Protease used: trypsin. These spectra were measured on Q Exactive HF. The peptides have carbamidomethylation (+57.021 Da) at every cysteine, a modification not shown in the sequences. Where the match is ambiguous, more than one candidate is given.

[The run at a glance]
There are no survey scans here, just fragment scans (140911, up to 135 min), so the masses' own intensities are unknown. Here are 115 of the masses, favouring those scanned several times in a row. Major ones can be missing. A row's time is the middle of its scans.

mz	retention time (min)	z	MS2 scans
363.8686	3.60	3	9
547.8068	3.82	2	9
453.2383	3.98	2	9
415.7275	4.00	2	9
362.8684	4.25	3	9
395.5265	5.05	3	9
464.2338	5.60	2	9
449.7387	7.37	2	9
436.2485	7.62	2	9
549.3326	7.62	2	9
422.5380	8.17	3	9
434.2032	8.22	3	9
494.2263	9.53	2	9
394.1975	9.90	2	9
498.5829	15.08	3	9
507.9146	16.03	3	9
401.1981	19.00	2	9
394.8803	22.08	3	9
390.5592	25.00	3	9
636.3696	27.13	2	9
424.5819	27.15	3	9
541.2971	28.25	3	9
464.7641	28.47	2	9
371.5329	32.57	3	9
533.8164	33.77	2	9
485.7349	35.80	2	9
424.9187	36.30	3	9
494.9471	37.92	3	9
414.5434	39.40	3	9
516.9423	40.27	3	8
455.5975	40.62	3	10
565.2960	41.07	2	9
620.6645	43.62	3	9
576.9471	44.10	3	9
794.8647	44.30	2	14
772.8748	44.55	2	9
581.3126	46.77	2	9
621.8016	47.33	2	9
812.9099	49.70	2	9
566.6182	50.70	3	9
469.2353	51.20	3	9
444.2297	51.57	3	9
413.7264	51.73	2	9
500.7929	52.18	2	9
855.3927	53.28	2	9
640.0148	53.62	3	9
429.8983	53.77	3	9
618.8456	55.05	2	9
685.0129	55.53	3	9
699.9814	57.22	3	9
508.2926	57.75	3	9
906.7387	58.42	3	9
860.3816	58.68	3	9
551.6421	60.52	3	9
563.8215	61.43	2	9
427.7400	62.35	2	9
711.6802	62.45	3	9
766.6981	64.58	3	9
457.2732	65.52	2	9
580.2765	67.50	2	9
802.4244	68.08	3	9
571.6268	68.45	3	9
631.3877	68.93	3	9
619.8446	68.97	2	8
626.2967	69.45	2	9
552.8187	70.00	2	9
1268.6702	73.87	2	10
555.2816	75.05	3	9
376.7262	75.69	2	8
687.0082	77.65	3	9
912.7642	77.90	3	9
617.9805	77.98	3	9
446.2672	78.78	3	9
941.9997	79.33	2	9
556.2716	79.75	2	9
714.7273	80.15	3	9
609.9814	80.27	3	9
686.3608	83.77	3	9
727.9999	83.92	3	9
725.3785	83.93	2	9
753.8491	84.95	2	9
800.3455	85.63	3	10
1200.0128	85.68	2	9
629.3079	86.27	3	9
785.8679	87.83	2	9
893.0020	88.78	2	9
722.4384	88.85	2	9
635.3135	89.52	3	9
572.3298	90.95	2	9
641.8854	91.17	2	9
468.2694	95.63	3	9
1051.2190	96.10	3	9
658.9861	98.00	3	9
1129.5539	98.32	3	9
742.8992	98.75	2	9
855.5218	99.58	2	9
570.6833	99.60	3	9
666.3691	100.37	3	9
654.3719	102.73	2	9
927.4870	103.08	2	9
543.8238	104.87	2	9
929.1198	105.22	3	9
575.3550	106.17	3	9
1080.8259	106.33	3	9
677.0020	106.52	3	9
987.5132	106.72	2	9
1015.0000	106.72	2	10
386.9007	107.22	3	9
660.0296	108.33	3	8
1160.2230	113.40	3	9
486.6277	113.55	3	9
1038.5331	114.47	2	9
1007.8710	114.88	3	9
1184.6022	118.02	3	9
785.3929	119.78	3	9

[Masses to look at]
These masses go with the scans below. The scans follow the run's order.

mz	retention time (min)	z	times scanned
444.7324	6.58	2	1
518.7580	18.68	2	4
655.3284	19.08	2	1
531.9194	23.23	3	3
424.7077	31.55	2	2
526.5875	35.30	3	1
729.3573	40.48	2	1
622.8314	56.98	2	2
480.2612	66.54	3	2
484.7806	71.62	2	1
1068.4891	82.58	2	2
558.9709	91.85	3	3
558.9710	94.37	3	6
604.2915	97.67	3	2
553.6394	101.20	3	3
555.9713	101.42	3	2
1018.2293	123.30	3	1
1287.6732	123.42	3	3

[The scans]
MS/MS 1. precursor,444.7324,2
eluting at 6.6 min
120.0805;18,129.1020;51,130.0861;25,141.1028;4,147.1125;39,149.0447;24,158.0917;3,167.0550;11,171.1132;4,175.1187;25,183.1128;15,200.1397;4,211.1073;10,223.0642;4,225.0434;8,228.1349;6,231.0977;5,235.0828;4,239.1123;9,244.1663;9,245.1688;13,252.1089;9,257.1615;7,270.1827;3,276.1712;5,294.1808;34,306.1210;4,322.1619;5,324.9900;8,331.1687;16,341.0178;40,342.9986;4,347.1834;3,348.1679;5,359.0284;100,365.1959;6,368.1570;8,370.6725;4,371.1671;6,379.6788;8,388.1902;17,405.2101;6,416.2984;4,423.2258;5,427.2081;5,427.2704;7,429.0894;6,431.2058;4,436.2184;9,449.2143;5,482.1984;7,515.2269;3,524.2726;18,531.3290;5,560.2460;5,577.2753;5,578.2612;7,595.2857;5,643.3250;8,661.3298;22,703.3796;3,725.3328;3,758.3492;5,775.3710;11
Putative peptide: LNHTEFK
ID confidence: confident, 99%
Alternative assignments: n/a
Peak labels:
  147.1125 y1+
  294.1808 y2+
  423.2258 y3+
  524.2726 y4+
  661.3298 y5+
  331.1687 y5++
  775.3710 y6+
  388.1902 y6++
  228.1349 b2+
  365.1959 b3+
  595.2857 b5+
  129.1020 y1-H2O+
  130.0861 y1-NH3+
  276.1712 y2-H2O+
  405.2101 y3-H2O+
  643.3250 y5-H2O+
  322.1619 y5-H2O++
  758.3492 y6-NH3+
  379.6788 y6-NH3++
  211.1073 b2-NH3+
  347.1834 b3-H2O+
  348.1679 b3-NH3+
  449.2143 b4-NH3+
  577.2753 b5-H2O+
  578.2612 b5-NH3+
  725.3328 b6-NH3+
  200.1397 a2+
  436.2184 prec-NH3++
  231.0977 int TE
  239.1123 int HT
  252.1089 int NH
  368.1570 int HTE
  482.1984 int NHTE
  515.2269 int HTEF
  120.0805 Imm-F

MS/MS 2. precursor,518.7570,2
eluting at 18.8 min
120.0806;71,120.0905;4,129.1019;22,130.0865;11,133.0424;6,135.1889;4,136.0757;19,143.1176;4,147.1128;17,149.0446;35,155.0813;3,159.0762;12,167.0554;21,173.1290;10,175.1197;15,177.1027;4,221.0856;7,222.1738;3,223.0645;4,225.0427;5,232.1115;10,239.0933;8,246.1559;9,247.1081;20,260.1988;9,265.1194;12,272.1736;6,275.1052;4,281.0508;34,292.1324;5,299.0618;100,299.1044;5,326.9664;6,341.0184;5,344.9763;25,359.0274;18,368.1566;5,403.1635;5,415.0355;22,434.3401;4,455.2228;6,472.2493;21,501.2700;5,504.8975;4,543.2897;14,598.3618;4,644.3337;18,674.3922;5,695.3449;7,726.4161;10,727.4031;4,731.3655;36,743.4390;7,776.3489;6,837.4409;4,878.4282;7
Putative peptide: TGFSTAPEAR
ID confidence: confident, 99%
Alternative assignments: n/a
Peak labels:
  175.1197 y1+
  246.1559 y2+
  472.2493 y4+
  543.2897 y5+
  644.3337 y6+
  731.3655 y7+
  878.4282 y8+
  159.0762 b2+
  455.2228 y4-NH3+
  120.0806 Imm-F

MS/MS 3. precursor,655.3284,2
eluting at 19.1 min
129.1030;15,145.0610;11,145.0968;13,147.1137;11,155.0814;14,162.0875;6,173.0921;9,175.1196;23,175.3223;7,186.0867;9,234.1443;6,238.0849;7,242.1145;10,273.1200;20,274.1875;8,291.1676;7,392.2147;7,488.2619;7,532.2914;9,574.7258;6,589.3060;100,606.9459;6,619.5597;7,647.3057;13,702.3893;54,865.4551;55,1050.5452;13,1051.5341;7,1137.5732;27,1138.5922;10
Putative peptide: ATSGQYIGSGNVR
ID confidence: confident, 99%
Alternative assignments: n/a
Peak labels:
  175.1196 y1+
  274.1875 y2+
  532.2914 y5+
  589.3060 y6+
  702.3893 y7+
  865.4551 y8+
  1050.5452 y10+
  1137.5732 y11+
  173.0921 b2+
  488.2619 y9-H2O++
  155.0814 b2-H2O+
  242.1145 b3-H2O+
  145.0968 a2+
  145.0610 int SG
  186.0867 int GQ
  273.1200 int SGQ

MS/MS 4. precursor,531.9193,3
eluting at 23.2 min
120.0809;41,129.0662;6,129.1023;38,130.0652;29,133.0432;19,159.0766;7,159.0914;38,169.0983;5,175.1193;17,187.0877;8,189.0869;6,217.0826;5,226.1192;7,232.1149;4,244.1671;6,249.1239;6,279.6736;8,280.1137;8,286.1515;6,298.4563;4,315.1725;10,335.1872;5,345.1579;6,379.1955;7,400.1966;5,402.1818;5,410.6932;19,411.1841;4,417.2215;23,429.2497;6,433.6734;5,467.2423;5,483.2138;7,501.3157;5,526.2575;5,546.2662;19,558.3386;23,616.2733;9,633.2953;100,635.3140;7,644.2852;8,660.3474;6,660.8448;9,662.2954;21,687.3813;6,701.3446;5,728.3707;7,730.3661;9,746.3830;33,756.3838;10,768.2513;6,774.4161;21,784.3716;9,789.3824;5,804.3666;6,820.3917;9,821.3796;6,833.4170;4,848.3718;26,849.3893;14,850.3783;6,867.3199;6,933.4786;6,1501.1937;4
Putative peptide: AGM(ox)RETWLSENQR
ID confidence: confident, 99%
Alternative assignments: n/a
Peak labels:
  175.1193 y1+
  417.2215 y3+
  546.2662 y4+
  633.2953 y5+
  746.3830 y6+
  129.0662 b2+
  662.2954 b6+
  848.3718 b7+
  286.1515 y2-NH3+
  400.1966 y3-NH3+
  616.2733 y5-NH3+
  728.3707 y6-H2O+
  644.2852 b6-H2O+
  784.3716 b7-CH4SO+
  189.0869 int SE-CO
  217.0826 int SE
  159.0914 Imm-W

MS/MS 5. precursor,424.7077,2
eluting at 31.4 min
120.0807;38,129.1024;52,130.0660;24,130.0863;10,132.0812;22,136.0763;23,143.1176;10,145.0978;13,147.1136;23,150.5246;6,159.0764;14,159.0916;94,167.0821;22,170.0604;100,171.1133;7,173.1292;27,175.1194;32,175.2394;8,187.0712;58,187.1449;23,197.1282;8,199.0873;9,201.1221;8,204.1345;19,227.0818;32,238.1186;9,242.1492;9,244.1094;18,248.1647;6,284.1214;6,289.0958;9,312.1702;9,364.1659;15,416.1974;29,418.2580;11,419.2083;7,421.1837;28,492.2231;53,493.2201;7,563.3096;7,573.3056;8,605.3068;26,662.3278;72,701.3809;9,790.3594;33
Putative peptide: WGIAGCGK
ID confidence: confident, 99%
Alternative assignments: n/a
Peak labels:
  147.1136 y1+
  204.1345 y2+
  364.1659 y3+
  421.1837 y4+
  492.2231 y5+
  605.3068 y6+
  662.3278 y7+
  244.1094 b2+
  129.1024 y1-H2O+
  130.0863 y1-NH3+
  416.1974 prec-NH3++
  242.1492 int GIA
  289.0958 int AGC
  159.0916 Imm-W

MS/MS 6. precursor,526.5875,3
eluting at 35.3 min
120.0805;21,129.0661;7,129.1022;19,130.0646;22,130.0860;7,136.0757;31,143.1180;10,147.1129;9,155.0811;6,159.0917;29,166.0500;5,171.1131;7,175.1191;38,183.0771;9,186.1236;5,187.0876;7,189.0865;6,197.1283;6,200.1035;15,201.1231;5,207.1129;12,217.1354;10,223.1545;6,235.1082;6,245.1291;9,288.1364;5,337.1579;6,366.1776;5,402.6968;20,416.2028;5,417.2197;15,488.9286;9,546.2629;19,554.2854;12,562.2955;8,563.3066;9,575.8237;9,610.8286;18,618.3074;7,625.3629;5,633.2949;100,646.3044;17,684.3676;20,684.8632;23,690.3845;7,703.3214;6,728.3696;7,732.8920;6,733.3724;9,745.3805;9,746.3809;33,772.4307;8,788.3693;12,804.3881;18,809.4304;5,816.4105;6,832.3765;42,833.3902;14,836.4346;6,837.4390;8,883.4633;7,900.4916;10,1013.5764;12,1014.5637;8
Against scan 4, this peptide measures about 16.00 Da lighter. The peaks in common include that scan's b2+, y1+, y3+, y4+, y5+ and y6+. Moved by the same mass: scan 4's b6+ to 646.3044, b7+ to 832.3765.
Putative peptide: AGMRETWLSENQR
ID confidence: confident, 99%
Alternative assignments: n/a
Peak labels:
  175.1191 y1+
  417.2197 y3+
  546.2629 y4+
  633.2949 y5+
  746.3809 y6+
  129.0661 b2+
  416.2028 b4+
  646.3044 b6+
  832.3765 b7+
  728.3696 y6-H2O+
  618.3074 a6+
  159.0917 Imm-W

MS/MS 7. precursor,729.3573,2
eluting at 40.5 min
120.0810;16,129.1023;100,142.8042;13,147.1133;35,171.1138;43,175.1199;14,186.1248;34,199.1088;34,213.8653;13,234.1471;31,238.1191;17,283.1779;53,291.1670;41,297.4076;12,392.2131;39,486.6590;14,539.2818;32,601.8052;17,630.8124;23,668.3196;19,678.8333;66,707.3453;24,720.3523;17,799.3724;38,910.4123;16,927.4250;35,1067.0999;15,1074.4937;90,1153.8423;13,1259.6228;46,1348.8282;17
Putative peptide: TPGKFQMEFTGSK
ID confidence: confident, 99%
Alternative assignments: n/a
Peak labels:
  147.1133 y1+
  234.1471 y2+
  291.1670 y3+
  392.2131 y4+
  539.2818 y5+
  668.3196 y6+
  799.3724 y7+
  927.4250 y8+
  1074.4937 y9+
  601.8052 y10++
  1259.6228 y11+
  678.8333 y12++
  199.1088 b2+
  129.1023 y1-H2O+
  910.4123 y8-NH3+
  238.1191 b3-H2O+
  171.1138 a2+
  720.3523 prec-H2O++
  186.1248 int GK
  283.1779 int PGK
  120.0810 Imm-F

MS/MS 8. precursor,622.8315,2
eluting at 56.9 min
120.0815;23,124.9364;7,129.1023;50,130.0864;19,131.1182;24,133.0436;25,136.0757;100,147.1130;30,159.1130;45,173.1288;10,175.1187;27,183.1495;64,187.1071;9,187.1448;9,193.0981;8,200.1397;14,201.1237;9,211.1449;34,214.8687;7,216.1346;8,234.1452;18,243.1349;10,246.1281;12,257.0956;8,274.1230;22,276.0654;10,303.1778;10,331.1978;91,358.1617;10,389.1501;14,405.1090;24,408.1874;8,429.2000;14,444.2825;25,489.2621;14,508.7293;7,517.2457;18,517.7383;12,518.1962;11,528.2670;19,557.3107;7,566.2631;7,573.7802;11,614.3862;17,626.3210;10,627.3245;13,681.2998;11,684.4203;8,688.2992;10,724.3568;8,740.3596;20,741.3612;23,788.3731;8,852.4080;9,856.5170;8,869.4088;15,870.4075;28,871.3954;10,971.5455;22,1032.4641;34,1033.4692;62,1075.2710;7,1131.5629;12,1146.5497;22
Putative peptide: ICDEIAVIPSK
ID confidence: confident, 99%
Alternative assignments: n/a
Peak labels:
  147.1130 y1+
  234.1452 y2+
  331.1978 y3+
  444.2825 y4+
  614.3862 y6+
  856.5170 y8+
  971.5455 y9+
  1131.5629 y10+
  274.1230 b2+
  389.1501 b3+
  518.1962 b4+
  129.1023 y1-H2O+
  130.0864 y1-NH3+
  216.1346 y2-H2O+
  246.1281 a2+
  358.1617 int DEI
  405.1090 int CDE
  429.2000 int DEIA
  133.0436 Imm-C(cam)

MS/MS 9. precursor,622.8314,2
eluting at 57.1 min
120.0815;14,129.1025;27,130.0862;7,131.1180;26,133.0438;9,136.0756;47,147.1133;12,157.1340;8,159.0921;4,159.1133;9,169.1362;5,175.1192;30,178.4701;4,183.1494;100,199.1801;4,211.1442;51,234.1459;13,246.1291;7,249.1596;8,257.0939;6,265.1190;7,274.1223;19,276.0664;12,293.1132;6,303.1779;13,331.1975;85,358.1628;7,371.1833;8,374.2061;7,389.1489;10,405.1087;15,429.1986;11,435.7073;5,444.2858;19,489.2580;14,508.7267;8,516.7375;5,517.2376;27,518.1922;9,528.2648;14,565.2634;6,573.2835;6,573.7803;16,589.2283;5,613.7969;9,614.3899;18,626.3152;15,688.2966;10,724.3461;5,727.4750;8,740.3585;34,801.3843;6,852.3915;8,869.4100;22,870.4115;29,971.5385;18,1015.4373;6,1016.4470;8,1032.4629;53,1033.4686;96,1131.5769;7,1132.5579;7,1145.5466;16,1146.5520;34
Same precursor as scan 8 and at about the same time. The peaks in common include that scan's b4+, y1+, y2+, y3+, y4+, y6+, y9+ and y10+.
Putative peptide: ICDEIAVIPSK
ID confidence: confident, 99%
Alternative assignments: n/a
Peak labels:
  147.1133 y1+
  234.1459 y2+
  331.1975 y3+
  444.2858 y4+
  614.3899 y6+
  727.4750 y7+
  971.5385 y9+
  1131.5769 y10+
  274.1223 b2+
  389.1489 b3+
  518.1922 b4+
  801.3843 b7+
  129.1025 y1-H2O+
  130.0862 y1-NH3+
  246.1291 a2+
  358.1628 int DEI
  405.1087 int CDE
  429.1986 int DEIA
  133.0438 Imm-C(cam)

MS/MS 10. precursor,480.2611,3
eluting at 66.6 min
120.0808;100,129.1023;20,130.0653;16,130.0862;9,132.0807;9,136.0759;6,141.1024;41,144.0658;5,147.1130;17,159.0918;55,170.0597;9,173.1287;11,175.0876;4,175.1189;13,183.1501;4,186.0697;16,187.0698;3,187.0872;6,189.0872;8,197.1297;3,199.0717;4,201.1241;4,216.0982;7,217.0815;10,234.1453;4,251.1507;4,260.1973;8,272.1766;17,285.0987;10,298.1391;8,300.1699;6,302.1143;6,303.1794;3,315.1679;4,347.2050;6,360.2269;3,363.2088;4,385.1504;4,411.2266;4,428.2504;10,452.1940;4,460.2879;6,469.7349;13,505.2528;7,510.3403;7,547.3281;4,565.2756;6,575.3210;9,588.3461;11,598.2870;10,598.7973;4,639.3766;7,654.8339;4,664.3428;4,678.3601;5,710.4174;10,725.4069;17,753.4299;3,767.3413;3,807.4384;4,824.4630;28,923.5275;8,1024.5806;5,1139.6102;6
Putative peptide: IWDTVNAE(me)HVLK
ID confidence: unlikely, 35%
Alternative assignments: n/a
Peak labels:
  147.1130 y1+
  260.1973 y2+
  639.3766 y5+
  710.4174 y6+
  824.4630 y7+
  923.5275 y8+
  1024.5806 y9+
  1139.6102 y10+
  300.1699 b2+
  129.1023 y1-H2O+
  130.0862 y1-NH3+
  347.2050 y6-NH3++
  807.4384 y7-NH3+
  654.8339 y11-NH3++
  272.1766 a2+
  315.1679 int TVN
  159.0918 Imm-W

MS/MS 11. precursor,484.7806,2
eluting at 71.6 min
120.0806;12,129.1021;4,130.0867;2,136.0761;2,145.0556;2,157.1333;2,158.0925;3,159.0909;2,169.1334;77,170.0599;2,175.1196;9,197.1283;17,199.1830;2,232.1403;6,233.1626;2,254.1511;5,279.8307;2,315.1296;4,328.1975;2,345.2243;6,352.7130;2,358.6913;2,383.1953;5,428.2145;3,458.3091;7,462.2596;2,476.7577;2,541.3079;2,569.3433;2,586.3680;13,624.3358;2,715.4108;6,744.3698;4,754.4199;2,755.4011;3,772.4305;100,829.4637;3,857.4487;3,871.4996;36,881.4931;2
Putative peptide: PVGEQILGR
ID confidence: confident, 99%
Alternative assignments: n/a
Peak labels:
  175.1196 y1+
  232.1403 y2+
  345.2243 y3+
  458.3091 y4+
  586.3680 y5+
  715.4108 y6+
  772.4305 y7+
  871.4996 y8+
  197.1283 b2+
  254.1511 b3+
  383.1953 b4+
  624.3358 b6+
  158.0925 y1-NH3+
  328.1975 y3-NH3+
  569.3433 y5-NH3+
  754.4199 y7-H2O+
  755.4011 y7-NH3+
  169.1334 a2+
  315.1296 int GEQ
  428.2145 int GEQI

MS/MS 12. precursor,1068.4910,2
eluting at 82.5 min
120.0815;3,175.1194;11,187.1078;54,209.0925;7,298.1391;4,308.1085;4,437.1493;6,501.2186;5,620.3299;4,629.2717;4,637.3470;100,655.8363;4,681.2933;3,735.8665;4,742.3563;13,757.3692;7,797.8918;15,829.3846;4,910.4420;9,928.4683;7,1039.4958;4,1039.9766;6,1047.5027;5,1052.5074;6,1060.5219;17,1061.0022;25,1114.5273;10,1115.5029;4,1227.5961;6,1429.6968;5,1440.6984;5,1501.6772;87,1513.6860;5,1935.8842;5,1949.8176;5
Putative peptide: AYHEQISVGEITNACFEPA
ID confidence: confident, 99%
Alternative assignments: n/a
Peak labels:
  187.1078 y2+
  501.2186 b4+
  629.2717 b5+
  742.3563 b6+
  829.3846 b7+
  928.4683 b8+
  1114.5273 b10+
  1227.5961 b11+
  757.3692 b14++
  298.1391 y3-H2O+
  910.4420 b8-H2O+
  655.8363 b12-H2O++
  437.1493 int CFE
  120.0815 Imm-F

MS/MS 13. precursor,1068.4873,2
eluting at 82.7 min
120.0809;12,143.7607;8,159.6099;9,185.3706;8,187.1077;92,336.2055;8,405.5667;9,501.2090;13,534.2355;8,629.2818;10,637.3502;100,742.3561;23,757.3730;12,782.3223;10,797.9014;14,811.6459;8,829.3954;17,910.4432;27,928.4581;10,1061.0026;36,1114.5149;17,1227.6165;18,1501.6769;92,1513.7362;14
The same precursor as scan 12 and at about the same time. Recurring here: scan 12's b5+, b6+, b7+, b8+, b10+, b11+, b14++ and y2+.
Putative peptide: AYHEQISVGEITNACFEPA
ID confidence: probable, 90%
Alternative assignments: n/a
Peak labels:
  187.1077 y2+
  501.2090 b4+
  629.2818 b5+
  742.3561 b6+
  829.3954 b7+
  928.4581 b8+
  1114.5149 b10+
  1227.6165 b11+
  1513.7362 b14+
  757.3730 b14++
  910.4432 b8-H2O+
  120.0809 Imm-F

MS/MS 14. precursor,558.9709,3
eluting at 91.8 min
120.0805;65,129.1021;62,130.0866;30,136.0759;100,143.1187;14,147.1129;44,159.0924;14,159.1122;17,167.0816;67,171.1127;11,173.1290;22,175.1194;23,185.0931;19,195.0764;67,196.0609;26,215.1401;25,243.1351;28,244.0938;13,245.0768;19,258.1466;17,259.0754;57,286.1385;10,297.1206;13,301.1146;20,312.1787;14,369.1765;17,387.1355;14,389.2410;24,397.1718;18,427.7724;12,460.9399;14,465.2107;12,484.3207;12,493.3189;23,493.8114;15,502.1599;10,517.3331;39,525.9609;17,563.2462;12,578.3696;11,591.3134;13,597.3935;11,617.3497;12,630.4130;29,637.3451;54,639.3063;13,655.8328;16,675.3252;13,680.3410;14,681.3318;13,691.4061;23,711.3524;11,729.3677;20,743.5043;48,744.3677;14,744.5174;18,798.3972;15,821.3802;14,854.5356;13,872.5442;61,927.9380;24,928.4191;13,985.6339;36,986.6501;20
Putative peptide: EM(ox)QDGILELIKLEK
ID confidence: confident, 99%
Alternative assignments: n/a
Peak labels:
  147.1129 y1+
  389.2410 y3+
  517.3331 y4+
  630.4130 y5+
  743.5043 y6+
  872.5442 y7+
  985.6339 y8+
  493.3189 y8++
  578.3696 y10++
  129.1021 y1-H2O+
  130.0866 y1-NH3+
  258.1466 y2-H2O+
  854.5356 y7-H2O+
  427.7724 y7-H2O++
  484.3207 y8-H2O++
  691.4061 y12-NH3++
  259.0754 b2-H2O+
  387.1355 b3-H2O+
  502.1599 b4-H2O+
  286.1385 int DGI
  301.1146 int QDG

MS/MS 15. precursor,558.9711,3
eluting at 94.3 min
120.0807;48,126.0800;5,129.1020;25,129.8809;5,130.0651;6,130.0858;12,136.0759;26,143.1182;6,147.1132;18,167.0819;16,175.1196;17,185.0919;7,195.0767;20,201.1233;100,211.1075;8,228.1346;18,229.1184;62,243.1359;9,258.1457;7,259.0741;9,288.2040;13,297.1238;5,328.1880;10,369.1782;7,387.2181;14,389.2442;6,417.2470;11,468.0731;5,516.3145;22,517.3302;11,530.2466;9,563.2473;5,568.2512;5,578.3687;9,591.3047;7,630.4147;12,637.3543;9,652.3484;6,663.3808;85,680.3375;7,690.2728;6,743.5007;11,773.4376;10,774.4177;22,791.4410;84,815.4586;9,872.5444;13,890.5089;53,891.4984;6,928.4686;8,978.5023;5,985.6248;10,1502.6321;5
The same precursor as scan 14, but 2 min later. Recurring here: that scan's y1+, y3+, y4+, y5+, y6+, y7+, y8+ and y10++.
Putative peptide: EM(ox)QDGILELIKLEK
ID confidence: probable, 90%
Alternative assignments: n/a
Peak labels:
  147.1132 y1+
  389.2442 y3+
  517.3302 y4+
  630.4147 y5+
  743.5007 y6+
  872.5444 y7+
  985.6248 y8+
  578.3687 y10++
  773.4376 y13++
  690.2728 b6+
  129.1020 y1-H2O+
  130.0858 y1-NH3+
  258.1457 y2-H2O+
  259.0741 b2-H2O+
Likely co-fragmented peptide: DIVQFVELR/2 at m/z 559.81, with y1+ 175.1196, b2+ 229.1184, y2+ 288.2040, b3+ 328.1880, y3+ 417.2470, y4+ 516.3145, y5+ 663.3808, y6+ 791.4410, y7+ 890.5089

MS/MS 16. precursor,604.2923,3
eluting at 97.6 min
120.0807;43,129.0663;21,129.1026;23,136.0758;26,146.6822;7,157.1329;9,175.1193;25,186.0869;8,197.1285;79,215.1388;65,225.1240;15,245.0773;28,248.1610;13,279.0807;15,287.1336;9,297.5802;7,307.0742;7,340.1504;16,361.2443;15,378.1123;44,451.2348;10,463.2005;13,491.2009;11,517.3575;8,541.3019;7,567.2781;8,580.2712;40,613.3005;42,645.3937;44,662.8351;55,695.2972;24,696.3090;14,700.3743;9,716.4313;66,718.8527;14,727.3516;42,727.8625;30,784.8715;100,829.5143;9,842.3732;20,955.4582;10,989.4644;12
Putative peptide: EIDEVNRLFDEFER
ID confidence: confident, 99%
Alternative assignments: n/a
Peak labels:
  175.1193 y1+
  451.2348 y3+
  580.2712 y4+
  695.2972 y5+
  842.3732 y6+
  955.4582 y7+
  613.3005 y9++
  662.8351 y10++
  727.3516 y11++
  784.8715 y12++
  287.1336 y2-NH3+
  718.8527 y11-NH3++
  225.1240 b2-H2O+
  340.1504 b3-H2O+
  215.1388 a2+
  245.0773 int DE
  120.0807 Imm-F

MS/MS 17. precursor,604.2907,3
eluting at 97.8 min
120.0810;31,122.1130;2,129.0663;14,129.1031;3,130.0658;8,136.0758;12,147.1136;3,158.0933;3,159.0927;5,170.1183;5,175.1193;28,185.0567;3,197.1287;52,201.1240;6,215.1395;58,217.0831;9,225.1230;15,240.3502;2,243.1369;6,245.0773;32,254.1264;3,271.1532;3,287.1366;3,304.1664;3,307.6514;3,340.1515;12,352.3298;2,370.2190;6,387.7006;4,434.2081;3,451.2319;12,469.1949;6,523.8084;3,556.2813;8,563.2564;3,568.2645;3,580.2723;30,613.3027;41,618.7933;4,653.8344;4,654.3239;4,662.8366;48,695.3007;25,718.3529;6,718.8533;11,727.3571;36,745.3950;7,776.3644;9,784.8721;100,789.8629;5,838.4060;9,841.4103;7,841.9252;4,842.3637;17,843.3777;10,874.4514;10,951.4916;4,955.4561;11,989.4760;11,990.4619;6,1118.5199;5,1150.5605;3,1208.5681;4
The same precursor as scan 16 and at about the same time. Recurring here: that scan's y4+, y5+, y6+, y7+, y9++, y10++, y11++ and y12++.
Putative peptide: EIDEVNRLFDEFER
ID confidence: confident, 99%
Alternative assignments: n/a
Peak labels:
  175.1193 y1+
  304.1664 y2+
  451.2319 y3+
  580.2723 y4+
  695.3007 y5+
  842.3637 y6+
  955.4561 y7+
  556.2813 y8++
  613.3027 y9++
  662.8366 y10++
  727.3571 y11++
  784.8721 y12++
  841.4103 y13++
  243.1369 b2+
  158.0933 y1-NH3+
  287.1366 y2-NH3+
  434.2081 y3-NH3+
  1208.5681 y9-NH3+
  653.8344 y10-H2O++
  654.3239 y10-NH3++
  718.3529 y11-H2O++
  718.8533 y11-NH3++
  776.3644 y12-NH3++
  225.1230 b2-H2O+
  340.1515 b3-H2O+
  469.1949 b4-H2O+
  568.2645 b5-H2O+
  838.4060 b7-H2O+
  951.4916 b8-H2O+
  215.1395 a2+
  217.0831 int DE-CO
  245.0773 int DE
  271.1532 int NR
  370.2190 int VNR
  120.0810 Imm-F

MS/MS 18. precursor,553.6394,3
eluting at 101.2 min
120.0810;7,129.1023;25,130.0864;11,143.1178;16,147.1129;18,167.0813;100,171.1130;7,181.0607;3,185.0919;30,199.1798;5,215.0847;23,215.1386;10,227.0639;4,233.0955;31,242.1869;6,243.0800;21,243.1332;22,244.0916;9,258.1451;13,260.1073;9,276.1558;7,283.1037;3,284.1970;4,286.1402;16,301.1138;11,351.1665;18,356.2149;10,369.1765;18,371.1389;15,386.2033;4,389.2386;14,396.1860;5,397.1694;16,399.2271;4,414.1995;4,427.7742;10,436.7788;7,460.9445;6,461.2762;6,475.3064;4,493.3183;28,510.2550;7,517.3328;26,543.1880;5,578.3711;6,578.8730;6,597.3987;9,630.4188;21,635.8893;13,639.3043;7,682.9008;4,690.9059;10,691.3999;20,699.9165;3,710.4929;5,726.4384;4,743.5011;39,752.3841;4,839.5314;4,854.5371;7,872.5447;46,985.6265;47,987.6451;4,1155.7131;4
Against scan 14, this peptide measures about 15.99 Da lighter. Shared peaks include scan 14's y3+, y4+, y5+, y6+, y7+, y8+, y8++ and y10++.
Putative peptide: EMQDGILELIKLEK
ID confidence: confident, 99%
Alternative assignments: n/a
Peak labels:
  147.1129 y1+
  276.1558 y2+
  389.2386 y3+
  517.3328 y4+
  630.4188 y5+
  743.5011 y6+
  872.5447 y7+
  436.7788 y7++
  985.6265 y8+
  493.3183 y8++
  578.3711 y10++
  635.8893 y11++
  699.9165 y12++
  129.1023 y1-H2O+
  130.0864 y1-NH3+
  258.1451 y2-H2O+
  854.5371 y7-H2O+
  427.7742 y7-H2O++
  690.9059 y12-H2O++
  691.3999 y12-NH3++
  243.0800 b2-H2O+
  371.1389 b3-H2O+
  543.1880 b5-H2O+
  233.0955 a2+
  143.1178 int GI-CO
  171.1130 int GI
  215.1386 int LE-CO
  242.1869 int IK
  243.1332 int LE
  244.0916 int QD
  260.1073 int MQ
  284.1970 int GIL
  286.1402 int DGI
  301.1138 int QDG
  399.2271 int DGIL
  414.1995 int QDGI
  578.8730 y10++ iso1

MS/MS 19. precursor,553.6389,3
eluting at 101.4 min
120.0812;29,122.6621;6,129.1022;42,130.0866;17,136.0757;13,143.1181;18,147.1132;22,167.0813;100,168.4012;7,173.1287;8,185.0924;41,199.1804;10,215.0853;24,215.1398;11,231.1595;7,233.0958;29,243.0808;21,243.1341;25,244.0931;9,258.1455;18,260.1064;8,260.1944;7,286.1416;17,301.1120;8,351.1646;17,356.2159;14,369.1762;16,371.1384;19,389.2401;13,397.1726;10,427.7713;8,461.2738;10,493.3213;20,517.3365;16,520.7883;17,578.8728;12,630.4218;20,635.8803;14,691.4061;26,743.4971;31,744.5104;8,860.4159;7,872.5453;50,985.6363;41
Same precursor as scan 18 and at about the same time. Recurring here: scan 18's y3+, y4+, y5+, y6+, y7+, y8+, y8++ and y11++.
Putative peptide: EMQDGILELIKLEK
ID confidence: confident, 99%
Alternative assignments: n/a
Peak labels:
  147.1132 y1+
  389.2401 y3+
  517.3365 y4+
  630.4218 y5+
  743.4971 y6+
  872.5453 y7+
  985.6363 y8+
  493.3213 y8++
  635.8803 y11++
  129.1022 y1-H2O+
  130.0866 y1-NH3+
  258.1455 y2-H2O+
  427.7713 y7-H2O++
  691.4061 y12-NH3++
  243.0808 b2-H2O+
  371.1384 b3-H2O+
  233.0958 a2+
  215.1398 int LE-CO
  243.1341 int LE
  244.0931 int QD
  260.1064 int MQ
  286.1416 int DGI
  356.2159 int ILE

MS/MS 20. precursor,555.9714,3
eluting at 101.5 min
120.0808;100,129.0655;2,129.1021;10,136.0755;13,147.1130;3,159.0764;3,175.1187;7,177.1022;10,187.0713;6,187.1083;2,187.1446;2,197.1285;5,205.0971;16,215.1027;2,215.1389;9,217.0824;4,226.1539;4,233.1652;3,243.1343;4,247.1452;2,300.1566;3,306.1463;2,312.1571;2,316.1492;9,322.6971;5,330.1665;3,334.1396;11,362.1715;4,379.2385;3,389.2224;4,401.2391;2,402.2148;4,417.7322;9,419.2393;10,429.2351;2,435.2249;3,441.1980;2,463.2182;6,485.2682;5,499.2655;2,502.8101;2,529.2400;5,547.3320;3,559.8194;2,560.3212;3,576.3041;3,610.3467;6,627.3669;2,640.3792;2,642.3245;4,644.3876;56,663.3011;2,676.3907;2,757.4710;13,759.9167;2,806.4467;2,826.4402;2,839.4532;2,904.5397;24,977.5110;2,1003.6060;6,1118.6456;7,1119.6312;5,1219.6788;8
Putative peptide: FGE(me)VTDVFIPKPFR
ID confidence: possible, 55%
Alternative assignments: n/a
Peak labels:
  175.1187 y1+
  419.2393 y3+
  547.3320 y4+
  644.3876 y5+
  322.6971 y5++
  757.4710 y6+
  379.2385 y6++
  904.5397 y7+
  1003.6060 y8+
  559.8194 y9++
  1219.6788 y10+
  610.3467 y10++
  759.9167 y13++
  205.0971 b2+
  663.3011 b6+
  402.2148 y3-NH3+
  627.3669 y5-NH3+
  177.1022 a2+
  187.1083 int DV-CO
  215.1027 int DV
  215.1389 int E(me)V-CO
  217.0824 int TD
  226.1539 int PK
  243.1343 int E(me)V
  247.1452 int VF
  300.1566 int GE(me)V
  316.1492 int VTD
  362.1715 int DVF
  463.2182 int TDVF
  120.0808 Imm-F
  560.3212 y9++ iso1

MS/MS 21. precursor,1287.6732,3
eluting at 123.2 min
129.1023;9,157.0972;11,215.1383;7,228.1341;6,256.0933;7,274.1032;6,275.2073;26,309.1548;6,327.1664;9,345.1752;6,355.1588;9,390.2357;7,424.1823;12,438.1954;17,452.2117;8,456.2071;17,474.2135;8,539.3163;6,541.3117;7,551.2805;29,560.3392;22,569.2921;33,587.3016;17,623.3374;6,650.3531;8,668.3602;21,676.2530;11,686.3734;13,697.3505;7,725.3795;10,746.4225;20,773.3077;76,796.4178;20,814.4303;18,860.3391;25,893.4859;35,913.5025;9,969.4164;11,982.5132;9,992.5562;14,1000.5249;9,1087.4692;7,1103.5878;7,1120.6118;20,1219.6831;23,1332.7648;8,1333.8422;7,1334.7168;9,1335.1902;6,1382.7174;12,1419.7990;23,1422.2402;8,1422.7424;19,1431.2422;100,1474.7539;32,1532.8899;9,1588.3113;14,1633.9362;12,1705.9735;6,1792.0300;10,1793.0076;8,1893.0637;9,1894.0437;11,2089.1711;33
Putative peptide: EGSVTLVGAVSPPGGDFSDPVTSATLSIVQVFWGLDKK
ID confidence: confident, 99%
Alternative assignments: n/a
Peak labels:
  275.2073 y2+
  390.2357 y3+
  560.3392 y5+
  746.4225 y6+
  893.4859 y7+
  992.5562 y8+
  1120.6118 y9+
  1219.6831 y10+
  1332.7648 y11+
  1419.7990 y12+
  1532.8899 y13+
  1633.9362 y14+
  1893.0637 y17+
  2089.1711 y19+
  1382.7174 y26++
  1431.2422 y27++
  1474.7539 y28++
  1588.3113 y31++
  274.1032 b3+
  474.2135 b5+
  587.3016 b6+
  686.3734 b7+
  814.4303 b9+
  913.5025 b10+
  1000.5249 b11+
  129.1023 y1-H2O+
  1103.5878 y9-NH3+
  1422.2402 y27-H2O++
  1422.7424 y27-NH3++
  256.0933 b3-H2O+
  355.1588 b4-H2O+
  456.2071 b5-H2O+
  569.2921 b6-H2O+
  668.3602 b7-H2O+
  725.3795 b8-H2O+
  796.4178 b9-H2O+
  982.5132 b11-H2O+
  157.0972 int VG
  215.1383 int TL
  228.1341 int VQ
  309.1548 int PPGG
  345.1752 int GSVT
  424.1823 int PPGGD

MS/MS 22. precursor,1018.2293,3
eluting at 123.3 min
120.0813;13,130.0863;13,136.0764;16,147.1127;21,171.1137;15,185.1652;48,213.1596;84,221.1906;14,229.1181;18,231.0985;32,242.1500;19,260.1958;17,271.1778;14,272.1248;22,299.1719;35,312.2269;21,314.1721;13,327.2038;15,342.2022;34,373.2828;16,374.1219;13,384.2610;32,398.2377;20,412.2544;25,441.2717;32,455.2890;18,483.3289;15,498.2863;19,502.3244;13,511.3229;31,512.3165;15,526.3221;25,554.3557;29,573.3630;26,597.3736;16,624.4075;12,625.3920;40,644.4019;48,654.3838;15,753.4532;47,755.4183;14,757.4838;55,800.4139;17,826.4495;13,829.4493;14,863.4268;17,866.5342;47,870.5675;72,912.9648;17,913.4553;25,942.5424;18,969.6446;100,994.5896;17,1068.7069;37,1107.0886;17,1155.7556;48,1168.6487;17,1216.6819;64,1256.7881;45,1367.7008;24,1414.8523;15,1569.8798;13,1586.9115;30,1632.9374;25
Putative peptide: VLVELAQLQDEEVGDGTTSVVILAAELLK
ID confidence: confident, 99%
Alternative assignments: n/a
Peak labels:
  147.1127 y1+
  260.1958 y2+
  373.2828 y3+
  502.3244 y4+
  573.3630 y5+
  644.4019 y6+
  757.4838 y7+
  870.5675 y8+
  969.6446 y9+
  1068.7069 y10+
  1256.7881 y12+
  1414.8523 y14+
  1586.9115 y16+
  213.1596 b2+
  312.2269 b3+
  441.2717 b4+
  554.3557 b5+
  625.3920 b6+
  753.4532 b7+
  866.5342 b8+
  994.5896 b9+
  1367.7008 b12+
  130.0863 y1-NH3+
  1569.8798 y16-NH3+
  185.1652 a2+
  229.1181 int VE
  242.1500 int QL
  272.1248 int VGD
  314.1721 int ELA
  342.2022 int LVE
  374.1219 int DEE
  455.2890 int LVEL

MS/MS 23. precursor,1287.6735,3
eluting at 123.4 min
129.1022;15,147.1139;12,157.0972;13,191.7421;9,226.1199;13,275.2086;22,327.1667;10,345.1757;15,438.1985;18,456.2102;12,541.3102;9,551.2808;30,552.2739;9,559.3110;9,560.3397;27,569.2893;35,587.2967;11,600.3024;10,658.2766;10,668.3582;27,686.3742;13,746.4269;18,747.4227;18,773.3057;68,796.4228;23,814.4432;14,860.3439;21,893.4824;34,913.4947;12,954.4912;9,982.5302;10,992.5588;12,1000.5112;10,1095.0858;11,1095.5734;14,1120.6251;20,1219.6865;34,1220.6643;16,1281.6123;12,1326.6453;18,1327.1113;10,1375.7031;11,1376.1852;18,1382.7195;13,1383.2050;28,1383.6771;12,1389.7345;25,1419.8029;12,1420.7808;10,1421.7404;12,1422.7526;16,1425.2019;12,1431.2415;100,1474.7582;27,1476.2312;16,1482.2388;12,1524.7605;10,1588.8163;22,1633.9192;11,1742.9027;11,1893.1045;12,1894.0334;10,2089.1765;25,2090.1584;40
The same precursor as scan 21 and at about the same time. Shared peaks include that scan's y9+, y10+, y12+, y14+, y19+, y26++, y27++ and y28++.
Putative peptide: EGSVTLVGAVSPPGGDFSDPVTSATLSIVQVFWGLDKK
ID confidence: probable, 90%
Alternative assignments: n/a
Peak labels:
  147.1139 y1+
  275.2086 y2+
  560.3397 y5+
  746.4269 y6+
  893.4824 y7+
  992.5588 y8+
  1120.6251 y9+
  1219.6865 y10+
  1419.8029 y12+
  1633.9192 y14+
  2089.1765 y19+
  1382.7195 y26++
  1431.2415 y27++
  1474.7582 y28++
  587.2967 b6+
  686.3742 b7+
  814.4432 b9+
  913.4947 b10+
  129.1022 y1-H2O+
  1422.7526 y27-NH3++
  456.2102 b5-H2O+
  569.2893 b6-H2O+
  668.3582 b7-H2O+
  796.4228 b9-H2O+
  982.5302 b11-H2O+
  559.3110 a6+
  157.0972 int VG
  345.1757 int GSVT

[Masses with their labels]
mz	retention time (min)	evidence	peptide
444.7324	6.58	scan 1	LNHTEFK
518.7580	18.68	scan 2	TGFSTAPEAR
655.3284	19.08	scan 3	ATSGQYIGSGNVR
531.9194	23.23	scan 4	AGM(ox)RETWLSENQR
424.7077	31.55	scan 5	WGIAGCGK
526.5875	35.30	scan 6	AGMRETWLSENQR
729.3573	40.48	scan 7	TPGKFQMEFTGSK
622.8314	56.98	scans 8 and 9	ICDEIAVIPSK
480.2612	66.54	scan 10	IWDTVNAE(me)HVLK (only a guess)
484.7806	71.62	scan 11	PVGEQILGR
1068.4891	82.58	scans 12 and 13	AYHEQISVGEITNACFEPA
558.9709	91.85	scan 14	EM(ox)QDGILELIKLEK
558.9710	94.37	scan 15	EM(ox)QDGILELIKLEK
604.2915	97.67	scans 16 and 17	EIDEVNRLFDEFER
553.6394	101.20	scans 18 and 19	EMQDGILELIKLEK
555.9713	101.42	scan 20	FGE(me)VTDVFIPKPFR (uncertain)
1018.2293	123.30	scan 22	VLVELAQLQDEEVGDGTTSVVILAAELLK
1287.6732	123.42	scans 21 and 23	EGSVTLVGAVSPPGGDFSDPVTSATLSIVQVFWGLDKK